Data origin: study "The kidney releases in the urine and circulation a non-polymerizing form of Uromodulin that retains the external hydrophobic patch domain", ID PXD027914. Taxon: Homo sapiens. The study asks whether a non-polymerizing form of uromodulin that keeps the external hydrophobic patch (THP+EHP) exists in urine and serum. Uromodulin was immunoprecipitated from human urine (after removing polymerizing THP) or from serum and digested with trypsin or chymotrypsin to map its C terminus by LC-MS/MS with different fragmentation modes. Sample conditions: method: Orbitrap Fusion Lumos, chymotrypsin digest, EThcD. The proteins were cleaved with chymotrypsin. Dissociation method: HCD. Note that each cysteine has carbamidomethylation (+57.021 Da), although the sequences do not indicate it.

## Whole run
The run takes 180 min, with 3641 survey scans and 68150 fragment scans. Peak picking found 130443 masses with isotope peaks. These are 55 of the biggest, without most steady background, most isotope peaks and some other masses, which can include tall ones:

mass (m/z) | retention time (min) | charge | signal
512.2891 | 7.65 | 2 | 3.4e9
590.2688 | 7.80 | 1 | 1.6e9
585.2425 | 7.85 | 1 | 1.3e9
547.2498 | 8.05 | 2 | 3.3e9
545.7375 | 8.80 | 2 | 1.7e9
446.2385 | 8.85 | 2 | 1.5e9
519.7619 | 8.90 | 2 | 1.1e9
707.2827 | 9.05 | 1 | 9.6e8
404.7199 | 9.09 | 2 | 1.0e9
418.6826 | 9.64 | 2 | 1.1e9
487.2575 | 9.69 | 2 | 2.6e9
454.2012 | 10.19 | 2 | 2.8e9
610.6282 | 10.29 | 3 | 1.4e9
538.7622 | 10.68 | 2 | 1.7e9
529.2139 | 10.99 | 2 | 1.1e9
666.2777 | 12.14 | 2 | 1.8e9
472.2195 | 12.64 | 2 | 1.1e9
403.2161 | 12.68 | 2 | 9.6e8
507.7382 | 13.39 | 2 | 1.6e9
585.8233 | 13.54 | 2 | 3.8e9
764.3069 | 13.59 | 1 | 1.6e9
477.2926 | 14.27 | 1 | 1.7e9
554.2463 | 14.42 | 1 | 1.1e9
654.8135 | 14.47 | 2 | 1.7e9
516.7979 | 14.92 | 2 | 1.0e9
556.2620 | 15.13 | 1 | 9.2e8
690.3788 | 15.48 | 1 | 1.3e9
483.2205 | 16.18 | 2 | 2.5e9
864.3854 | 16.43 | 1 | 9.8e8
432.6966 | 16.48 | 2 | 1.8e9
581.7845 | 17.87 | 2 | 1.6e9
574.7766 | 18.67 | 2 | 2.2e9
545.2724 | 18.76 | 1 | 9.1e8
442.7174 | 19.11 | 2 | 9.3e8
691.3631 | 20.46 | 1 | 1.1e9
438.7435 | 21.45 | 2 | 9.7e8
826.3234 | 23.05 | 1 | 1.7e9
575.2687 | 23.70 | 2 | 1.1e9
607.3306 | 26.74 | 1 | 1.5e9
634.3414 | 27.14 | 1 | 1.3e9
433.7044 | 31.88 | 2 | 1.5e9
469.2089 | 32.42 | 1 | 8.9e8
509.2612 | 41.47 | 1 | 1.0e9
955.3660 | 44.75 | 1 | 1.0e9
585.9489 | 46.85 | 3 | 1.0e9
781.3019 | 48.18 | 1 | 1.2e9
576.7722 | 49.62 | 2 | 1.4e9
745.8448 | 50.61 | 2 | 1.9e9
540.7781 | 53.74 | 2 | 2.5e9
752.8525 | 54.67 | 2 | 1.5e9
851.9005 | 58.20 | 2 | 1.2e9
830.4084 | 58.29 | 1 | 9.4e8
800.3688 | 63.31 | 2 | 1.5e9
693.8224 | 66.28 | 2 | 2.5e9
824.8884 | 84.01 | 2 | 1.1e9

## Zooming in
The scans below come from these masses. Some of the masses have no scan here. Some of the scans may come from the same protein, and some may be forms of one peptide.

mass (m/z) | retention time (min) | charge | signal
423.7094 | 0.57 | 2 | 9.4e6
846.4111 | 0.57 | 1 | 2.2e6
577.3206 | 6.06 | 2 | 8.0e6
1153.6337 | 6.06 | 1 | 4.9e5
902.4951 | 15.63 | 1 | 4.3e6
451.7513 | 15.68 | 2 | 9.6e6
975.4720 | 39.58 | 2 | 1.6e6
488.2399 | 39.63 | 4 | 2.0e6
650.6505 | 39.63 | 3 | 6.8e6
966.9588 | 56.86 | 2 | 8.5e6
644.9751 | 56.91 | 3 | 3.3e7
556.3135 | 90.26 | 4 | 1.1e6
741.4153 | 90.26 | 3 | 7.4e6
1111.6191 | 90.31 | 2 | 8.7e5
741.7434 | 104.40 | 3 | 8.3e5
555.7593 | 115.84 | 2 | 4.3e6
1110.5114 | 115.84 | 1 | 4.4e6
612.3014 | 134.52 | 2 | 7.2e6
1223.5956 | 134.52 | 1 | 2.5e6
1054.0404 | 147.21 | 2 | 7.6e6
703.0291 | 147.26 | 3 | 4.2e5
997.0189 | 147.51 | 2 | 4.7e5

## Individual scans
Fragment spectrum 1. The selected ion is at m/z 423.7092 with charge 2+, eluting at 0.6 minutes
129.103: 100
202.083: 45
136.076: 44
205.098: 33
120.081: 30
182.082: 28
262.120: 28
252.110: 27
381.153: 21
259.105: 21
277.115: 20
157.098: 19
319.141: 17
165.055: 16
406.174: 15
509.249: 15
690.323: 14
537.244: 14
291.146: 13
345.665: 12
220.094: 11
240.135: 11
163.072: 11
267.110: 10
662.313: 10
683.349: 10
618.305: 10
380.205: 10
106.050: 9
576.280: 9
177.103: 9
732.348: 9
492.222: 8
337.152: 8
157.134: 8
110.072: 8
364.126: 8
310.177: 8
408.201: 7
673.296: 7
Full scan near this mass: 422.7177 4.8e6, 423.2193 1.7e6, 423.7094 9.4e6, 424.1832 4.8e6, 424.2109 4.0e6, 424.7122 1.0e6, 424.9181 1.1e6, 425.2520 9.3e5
Assignments:
- 182.082: y1 +Y
- 310.177: y2 +K
- 576.280: y4 +HE
- 690.323: y5 +N
- 345.665: y5++
- 157.098: b2 +GV
- 408.201: b4 +NH
- 537.244: b5 +E
- 673.296: y5-NH3
- 337.152: y5-NH3++
- 129.103: a2
- 380.205: a4
- 509.249: a5
- 381.153: NHE internal
- 110.072: imm(H)
- 136.076: imm(Y)
Peptide: GVNHEKY
Estimated confidence: 0.99
Lower-ranked matches: n/a

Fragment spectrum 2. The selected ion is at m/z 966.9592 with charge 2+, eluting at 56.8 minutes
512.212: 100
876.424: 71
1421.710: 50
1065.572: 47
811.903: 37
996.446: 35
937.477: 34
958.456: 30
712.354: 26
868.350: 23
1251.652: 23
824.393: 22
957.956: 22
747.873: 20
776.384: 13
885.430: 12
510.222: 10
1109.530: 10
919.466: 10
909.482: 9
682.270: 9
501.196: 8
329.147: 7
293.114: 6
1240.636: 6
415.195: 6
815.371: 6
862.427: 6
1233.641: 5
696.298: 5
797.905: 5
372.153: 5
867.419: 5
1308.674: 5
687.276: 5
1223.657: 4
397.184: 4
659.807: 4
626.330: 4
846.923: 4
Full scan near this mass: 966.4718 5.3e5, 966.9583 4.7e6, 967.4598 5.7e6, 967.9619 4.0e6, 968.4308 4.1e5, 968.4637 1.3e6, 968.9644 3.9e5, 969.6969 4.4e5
Assignments:
- 510.222: y5
- 682.270: y7 +GD
- 868.350: y8 +W
- 996.446: y9 +K
- 1109.530: y10 +I
- 1421.710: y13 +PSK
- 846.923: y15++ +RD
- 397.184: b3 +[Gln->pyro-Glu]-QER
- 512.212: b4 +D
- 696.298: b6 +PS
- 824.393: b7 +K
- 937.477: b8 +I
- 1065.572: b9 +K
- 1251.652: b10 +W
- 626.330: b10++
- 1308.674: b11 +G
- 712.354: b12++ +D
- 747.873: b13++ +A
- 776.384: b14++ +G
- 811.903: b15++ +A
- 876.424: b16++ +E
- 293.114: y2-H2O
- 919.466: b8-H2O
- 1233.641: b10-H2O
- 867.419: b16-H2O++
- 909.482: a8
- 1223.657: a10
- 957.956: parent-H2O++
- 958.456: parent-NH3++
- 329.147: AGAE internal
Peptide: [Gln->pyro-Glu]-QERDPSKIKWGDAGAEY
Estimated confidence: 0.99
Lower-ranked matches: n/a

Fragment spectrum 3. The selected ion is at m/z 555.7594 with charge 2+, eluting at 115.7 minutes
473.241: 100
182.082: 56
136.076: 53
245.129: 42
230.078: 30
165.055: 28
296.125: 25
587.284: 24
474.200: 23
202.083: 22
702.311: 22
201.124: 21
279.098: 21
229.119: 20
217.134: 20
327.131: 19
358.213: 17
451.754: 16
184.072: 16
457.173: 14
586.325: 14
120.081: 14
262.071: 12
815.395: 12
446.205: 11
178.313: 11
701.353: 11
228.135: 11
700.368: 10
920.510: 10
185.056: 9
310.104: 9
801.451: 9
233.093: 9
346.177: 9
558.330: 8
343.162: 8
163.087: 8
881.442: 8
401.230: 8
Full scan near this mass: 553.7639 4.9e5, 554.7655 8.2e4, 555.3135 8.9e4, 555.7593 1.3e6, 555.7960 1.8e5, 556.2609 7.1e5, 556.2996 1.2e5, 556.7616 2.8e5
Assignments:
- 182.082: y1 +Y
- 296.125: y2 +N
- 881.442: y7
- 230.078: b2 +ND
- 327.131: b3 +P
- 474.200: b4 +F
- 587.284: b5 +I
- 702.311: b6 +D
- 815.395: b7 +L
- 279.098: y2-NH3
- 310.104: b3-NH3
- 457.173: b4-NH3
- 202.083: a2
- 446.205: a4
- 201.124: ID-CO internal
- 217.134: PF-CO internal
- 228.135: LN internal
- 229.119: ID internal
- 245.129: PF internal
- 343.162: DLN internal
- 358.213: PFI internal
- 473.241: DPFI internal
- 586.325: PFIDL internal
- 700.368: PFIDLN internal
- 120.081: imm(F)
- 136.076: imm(Y)
Peptide: NDPFIDLNY
Estimated confidence: 0.99
Lower-ranked matches: n/a

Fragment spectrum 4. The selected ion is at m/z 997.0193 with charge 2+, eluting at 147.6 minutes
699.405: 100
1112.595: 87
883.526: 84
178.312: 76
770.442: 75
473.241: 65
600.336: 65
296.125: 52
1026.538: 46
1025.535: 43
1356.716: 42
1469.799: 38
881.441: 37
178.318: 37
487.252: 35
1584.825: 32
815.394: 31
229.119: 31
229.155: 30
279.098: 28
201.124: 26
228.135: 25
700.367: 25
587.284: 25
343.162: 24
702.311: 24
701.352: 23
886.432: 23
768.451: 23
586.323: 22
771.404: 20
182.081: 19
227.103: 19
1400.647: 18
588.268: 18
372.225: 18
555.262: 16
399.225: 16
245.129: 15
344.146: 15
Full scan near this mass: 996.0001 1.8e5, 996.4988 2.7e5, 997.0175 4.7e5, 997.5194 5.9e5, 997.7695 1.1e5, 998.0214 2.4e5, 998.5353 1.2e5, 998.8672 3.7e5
Against scan 3, this peptide measures about 882.52 Da heavier. Shared peaks include that scan's y1, y2 and y7. Shifted by that mass: scan 3's b2 to 1112.595 (b11 here), b4 to 1356.716 (b13 here), b5 to 1469.799 (b14 here), b6 to 1584.825 (b15 here).
Assignments:
- 182.081: y1 +Y
- 296.125: y2 +N
- 881.441: y7
- 372.225: b4
- 487.252: b5 +D
- 600.336: b6 +I
- 699.405: b7 +V
- 770.442: b8 +A
- 883.526: b9 +I
- 1112.595: b11 +ND
- 1356.716: b13 +PF
- 1469.799: b14 +I
- 1584.825: b15 +D
- 279.098: y2-NH3
- 201.124: DI-CO internal
- 228.135: IN internal
- 229.119: DI internal
- 245.129: PF internal
- 343.162: IND internal
- 399.225: DIVA internal
- 473.241: DPFI internal
- 586.323: PFIDL internal
- 700.367: PFIDLN internal
Peptide: SGKVDIVAINDPFIDLNY
Estimated confidence: 0.99
Lower-ranked matches: n/a

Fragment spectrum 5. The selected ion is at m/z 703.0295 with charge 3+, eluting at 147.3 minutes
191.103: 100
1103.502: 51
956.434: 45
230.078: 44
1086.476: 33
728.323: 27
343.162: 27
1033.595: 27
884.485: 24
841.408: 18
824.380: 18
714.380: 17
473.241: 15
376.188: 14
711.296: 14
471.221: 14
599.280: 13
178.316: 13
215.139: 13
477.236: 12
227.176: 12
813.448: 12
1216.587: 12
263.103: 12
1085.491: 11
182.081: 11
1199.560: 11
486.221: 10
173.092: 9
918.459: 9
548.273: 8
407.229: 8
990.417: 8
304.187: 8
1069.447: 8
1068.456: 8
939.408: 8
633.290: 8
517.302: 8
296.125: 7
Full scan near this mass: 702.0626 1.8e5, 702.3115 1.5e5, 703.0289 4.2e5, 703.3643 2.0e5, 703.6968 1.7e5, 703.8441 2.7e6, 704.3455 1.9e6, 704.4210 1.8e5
Against scan 4, the neutral mass is about 114.04 Da heavier. Recurring here: that scan's y1 and y2. Moved by the same mass: scan 4's b6 to 714.380 (b7 here), b7 to 813.448 (b8 here), b8 to 884.485 (b9 here).
Assignments:
- 182.081: y1 +Y
- 296.125: y2 +N
- 714.380: b7
- 813.448: b8 +V
- 407.229: b8++
- 884.485: b9 +A
Peptide: NSGKVDIVAINDPFIDLNY
Estimated confidence: 0.90
Lower-ranked matches: n/a

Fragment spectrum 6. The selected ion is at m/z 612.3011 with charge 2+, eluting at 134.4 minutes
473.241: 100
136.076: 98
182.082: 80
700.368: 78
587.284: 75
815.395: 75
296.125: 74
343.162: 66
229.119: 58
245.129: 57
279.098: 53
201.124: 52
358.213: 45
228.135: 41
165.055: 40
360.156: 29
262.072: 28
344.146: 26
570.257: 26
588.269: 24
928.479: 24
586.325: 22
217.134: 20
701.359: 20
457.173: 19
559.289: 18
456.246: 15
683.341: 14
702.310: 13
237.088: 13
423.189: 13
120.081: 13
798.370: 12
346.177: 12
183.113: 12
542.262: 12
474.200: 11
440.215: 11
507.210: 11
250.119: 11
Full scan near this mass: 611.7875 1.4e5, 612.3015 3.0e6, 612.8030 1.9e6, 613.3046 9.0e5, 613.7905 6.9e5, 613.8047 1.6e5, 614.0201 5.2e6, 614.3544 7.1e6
Compared with scan 3, the neutral mass is about 113.08 Da heavier. The peaks in common include scan 3's y1 and y2. Moved by the same mass: scan 3's b2 to 343.162 (b3 here), b3 to 440.215 (b4 here), b4 to 587.284 (b5 here), b5 to 700.368 (b6 here), b6 to 815.395 (b7 here).
Assignments:
- 182.082: y1 +Y
- 296.125: y2 +N
- 228.135: b2 +IN
- 343.162: b3 +D
- 440.215: b4 +P
- 587.284: b5 +F
- 700.368: b6 +I
- 815.395: b7 +D
- 928.479: b8 +L
- 279.098: y2-NH3
- 507.210: y4-NH3
- 423.189: b4-NH3
- 570.257: b5-NH3
- 683.341: b6-NH3
- 798.370: b7-NH3
- 559.289: a5
- 201.124: ID-CO internal
- 217.134: PF-CO internal
- 229.119: ID internal
- 245.129: PF internal
- 358.213: PFI internal
- 360.156: DPF internal
- 456.246: IDLN internal
- 473.241: DPFI internal
- 474.200: NDPF internal
- 586.325: PFIDL internal
- 120.081: imm(F)
- 136.076: imm(Y)
Peptide: INDPFIDLNY
Estimated confidence: 0.99
Lower-ranked matches: n/a

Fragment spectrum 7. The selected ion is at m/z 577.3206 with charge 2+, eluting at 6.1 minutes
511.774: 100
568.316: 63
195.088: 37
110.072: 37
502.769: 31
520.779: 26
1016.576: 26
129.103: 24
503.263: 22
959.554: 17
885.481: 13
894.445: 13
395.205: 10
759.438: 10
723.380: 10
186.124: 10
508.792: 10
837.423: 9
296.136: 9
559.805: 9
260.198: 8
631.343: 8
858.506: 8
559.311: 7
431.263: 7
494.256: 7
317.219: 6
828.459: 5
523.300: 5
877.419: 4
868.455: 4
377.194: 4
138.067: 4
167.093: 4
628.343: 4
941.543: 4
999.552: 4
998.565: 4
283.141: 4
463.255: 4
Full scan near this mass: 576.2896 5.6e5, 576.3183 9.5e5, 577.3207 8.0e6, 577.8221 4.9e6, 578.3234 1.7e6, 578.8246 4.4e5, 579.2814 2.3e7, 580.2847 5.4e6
Assignments:
- 260.198: y2 +KL
- 317.219: y3 +G
- 431.263: y4 +N
- 631.343: y6 +AE
- 759.438: y7 +K
- 858.506: y8 +V
- 959.554: y9 +T
- 1016.576: y10 +G
- 508.792: y10++
- 195.088: b2 +HG
- 296.136: b3 +T
- 395.205: b4 +V
- 523.300: b5 +K
- 723.380: b7 +AE
- 837.423: b8 +N
- 894.445: b9 +G
- 511.774: b10++ +K
- 941.543: y9-H2O
- 998.565: y10-H2O
- 999.552: y10-NH3
- 377.194: b4-H2O
- 877.419: b9-NH3
- 502.769: b10-H2O++
- 503.263: b10-NH3++
- 167.093: a2
- 568.316: parent-H2O++
- 186.124: GK internal
- 110.072: imm(H)
Peptide: HGTVKAENGKL
Estimated confidence: 0.99
Lower-ranked matches: n/a

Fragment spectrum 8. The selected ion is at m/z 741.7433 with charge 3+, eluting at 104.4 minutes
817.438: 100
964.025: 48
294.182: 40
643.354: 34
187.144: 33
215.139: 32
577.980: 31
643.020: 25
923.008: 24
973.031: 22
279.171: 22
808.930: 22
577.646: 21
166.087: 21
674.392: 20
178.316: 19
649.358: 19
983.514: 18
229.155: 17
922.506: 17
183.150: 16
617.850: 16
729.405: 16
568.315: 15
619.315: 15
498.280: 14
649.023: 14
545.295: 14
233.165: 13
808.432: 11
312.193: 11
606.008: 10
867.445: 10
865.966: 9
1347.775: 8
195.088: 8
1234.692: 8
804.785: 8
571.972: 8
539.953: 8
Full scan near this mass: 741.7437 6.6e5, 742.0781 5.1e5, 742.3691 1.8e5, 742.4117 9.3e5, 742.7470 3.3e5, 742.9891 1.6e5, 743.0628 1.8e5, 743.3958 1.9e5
Assignments:
- 166.087: y1 +F
- 279.171: y2 +I
- 195.088: b2 +HG
- 568.315: b11++
- 1234.692: b12 +V
- 617.850: b12++
- 1347.775: b13 +I
- 674.392: b13++
- 817.438: b16++ +N[Deamidated]GN
- 865.966: b17++ +P
- 922.506: b18++ +I
- 973.031: b19++ +T
- 808.432: b16-H2O++
- 808.930: b16-NH3++
- 964.025: b19-H2O++
- 187.144: IT-CO internal
- 215.139: IT internal
- 294.182: PIT-H2O internal
- 312.193: PIT internal
- 923.008: b18++ M+1
Peptide: HGTVKAENGKLVIN[Deamidated]GNPITIF
Estimated confidence: 0.70
Lower-ranked matches: HGTVKAENGKLVINGN[Deamidated]PITIF, 0.15
Too few site-determining ions to place the modification firmly.

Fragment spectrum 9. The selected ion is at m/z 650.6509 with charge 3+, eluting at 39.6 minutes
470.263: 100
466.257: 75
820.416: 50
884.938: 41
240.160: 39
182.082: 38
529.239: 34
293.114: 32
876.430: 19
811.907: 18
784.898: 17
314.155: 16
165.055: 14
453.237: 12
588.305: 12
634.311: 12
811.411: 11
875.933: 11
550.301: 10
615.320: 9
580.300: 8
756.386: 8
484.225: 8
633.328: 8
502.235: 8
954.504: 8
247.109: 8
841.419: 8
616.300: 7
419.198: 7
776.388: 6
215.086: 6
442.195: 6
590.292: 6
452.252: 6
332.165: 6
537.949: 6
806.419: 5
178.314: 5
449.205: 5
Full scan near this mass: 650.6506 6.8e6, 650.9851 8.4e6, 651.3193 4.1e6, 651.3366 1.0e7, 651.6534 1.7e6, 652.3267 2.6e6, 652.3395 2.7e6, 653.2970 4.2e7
Compared with scan 2, this peptide measures about 17.03 Da heavier. Moved by the same mass, divided by the ion's charge: that scan's b4 to 529.239, b7 to 841.419, b8 to 954.504, b13++ to 756.386, b14++ to 784.898.
Assignments:
- 182.082: y1 +Y
- 529.239: b4
- 841.419: b7 +PSK
- 954.504: b8 +I
- 756.386: b13++
- 784.898: b14++ +G
- 820.416: b15++ +A
- 884.938: b16++ +E
- 293.114: y2-H2O
- 776.388: b14-NH3++
- 811.411: b15-H2O++
- 811.907: b15-NH3++
- 875.933: b16-H2O++
- 876.430: b16-NH3++
Peptide: QERDPSKIKWGDAGAEY
Estimated confidence: 0.90
Lower-ranked matches: n/a

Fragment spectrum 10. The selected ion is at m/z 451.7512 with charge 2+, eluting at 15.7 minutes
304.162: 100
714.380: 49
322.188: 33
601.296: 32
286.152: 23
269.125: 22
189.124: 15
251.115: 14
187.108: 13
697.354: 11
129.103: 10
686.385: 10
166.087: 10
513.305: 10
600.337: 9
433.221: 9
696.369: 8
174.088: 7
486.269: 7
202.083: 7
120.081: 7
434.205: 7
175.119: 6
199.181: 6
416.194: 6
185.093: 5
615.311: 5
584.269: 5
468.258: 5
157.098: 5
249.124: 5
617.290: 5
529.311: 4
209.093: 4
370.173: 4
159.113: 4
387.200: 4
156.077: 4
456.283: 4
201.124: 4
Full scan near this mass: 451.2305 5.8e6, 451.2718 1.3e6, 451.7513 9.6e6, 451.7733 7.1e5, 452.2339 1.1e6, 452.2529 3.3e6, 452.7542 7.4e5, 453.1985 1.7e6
Assignments:
- 189.124: y2 +VA
- 202.083: b2 +NS
- 387.200: b4 +GK
- 486.269: b5 +V
- 601.296: b6 +D
- 714.380: b7 +I
- 370.173: b4-NH3
- 468.258: b5-H2O
- 584.269: b6-NH3
- 696.369: b7-H2O
- 697.354: b7-NH3
- 174.088: a2
- 686.385: a7
- 456.283: KVDI internal
Peptide: NSGKVDIVA
Estimated confidence: 0.99
Lower-ranked matches: n/a

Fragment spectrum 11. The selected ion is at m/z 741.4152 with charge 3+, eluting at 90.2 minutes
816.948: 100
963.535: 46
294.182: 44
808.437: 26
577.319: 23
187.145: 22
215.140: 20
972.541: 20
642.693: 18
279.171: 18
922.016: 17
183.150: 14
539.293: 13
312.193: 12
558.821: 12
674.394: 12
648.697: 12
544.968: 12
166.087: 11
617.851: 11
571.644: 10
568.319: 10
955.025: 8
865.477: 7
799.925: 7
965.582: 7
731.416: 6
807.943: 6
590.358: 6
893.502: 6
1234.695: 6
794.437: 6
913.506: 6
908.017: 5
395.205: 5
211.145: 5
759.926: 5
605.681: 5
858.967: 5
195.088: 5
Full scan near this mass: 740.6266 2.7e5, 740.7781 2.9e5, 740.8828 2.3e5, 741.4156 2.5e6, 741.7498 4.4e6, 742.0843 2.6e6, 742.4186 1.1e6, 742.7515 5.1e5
Assignments:
- 166.087: y1 +F
- 279.171: y2 +I
- 590.358: y5 +PIT
- 195.088: b2 +HG
- 395.205: b4 +TV
- 568.319: b11++
- 1234.695: b12 +V
- 617.851: b12++
- 674.394: b13++ +I
- 731.416: b14++ +N
- 759.926: b15++ +G
- 816.948: b16++ +N
- 865.477: b17++ +P
- 922.016: b18++ +I
- 972.541: b19++ +T
- 807.943: b16-H2O++
- 808.437: b16-NH3++
- 913.506: b18-NH3++
- 963.535: b19-H2O++
- 183.150: PI-CO internal
- 187.145: IT-CO internal
- 211.145: PI internal
- 215.140: IT internal
- 294.182: PIT-H2O internal
- 312.193: PIT internal
Peptide: HGTVKAENGKLVINGNPITIF
Estimated confidence: 0.99
Lower-ranked matches: n/a

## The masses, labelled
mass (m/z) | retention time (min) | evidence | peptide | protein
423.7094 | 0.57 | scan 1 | GVNHEKY | GAPDH
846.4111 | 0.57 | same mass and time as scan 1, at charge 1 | GVNHEKY | GAPDH
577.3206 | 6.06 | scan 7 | HGTVKAENGKL | GAPDH
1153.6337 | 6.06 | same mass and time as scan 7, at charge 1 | HGTVKAENGKL | GAPDH
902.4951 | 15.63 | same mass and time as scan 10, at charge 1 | NSGKVDIVA | GAPDH
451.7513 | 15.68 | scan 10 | NSGKVDIVA | GAPDH
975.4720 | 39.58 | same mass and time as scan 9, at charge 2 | QERDPSKIKWGDAGAEY | GAPDH
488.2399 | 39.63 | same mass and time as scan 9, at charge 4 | QERDPSKIKWGDAGAEY | GAPDH
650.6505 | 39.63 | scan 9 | QERDPSKIKWGDAGAEY | GAPDH
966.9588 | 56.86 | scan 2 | [Gln->pyro-Glu]-QERDPSKIKWGDAGAEY | GAPDH
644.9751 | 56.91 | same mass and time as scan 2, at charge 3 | [Gln->pyro-Glu]-QERDPSKIKWGDAGAEY | GAPDH
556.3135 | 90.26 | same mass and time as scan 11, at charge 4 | HGTVKAENGKLVINGNPITIF | GAPDH
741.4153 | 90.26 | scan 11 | HGTVKAENGKLVINGNPITIF | GAPDH
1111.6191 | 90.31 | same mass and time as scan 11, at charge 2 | HGTVKAENGKLVINGNPITIF | GAPDH
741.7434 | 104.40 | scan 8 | HGTVKAENGKLVIN[Deamidated]GNPITIF (site uncertain) | GAPDH
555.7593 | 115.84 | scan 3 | NDPFIDLNY | GAPDH
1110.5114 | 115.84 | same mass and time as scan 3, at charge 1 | NDPFIDLNY | GAPDH
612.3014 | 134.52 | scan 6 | INDPFIDLNY | GAPDH
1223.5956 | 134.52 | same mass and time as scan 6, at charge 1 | INDPFIDLNY | GAPDH
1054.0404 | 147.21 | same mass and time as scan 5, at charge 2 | NSGKVDIVAINDPFIDLNY | GAPDH
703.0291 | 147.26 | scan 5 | NSGKVDIVAINDPFIDLNY | GAPDH
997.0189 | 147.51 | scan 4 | SGKVDIVAINDPFIDLNY | GAPDH

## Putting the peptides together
- Scans 1, 2, 3, 4, 5, 6, 7, 8, 9, 10 and 11: 9 peptides of Glyceraldehyde-3-phosphate dehydrogenase (GAPDH, P04406). These scans cover residues 24-42, 57-94 and 134-140 of its 335 residues.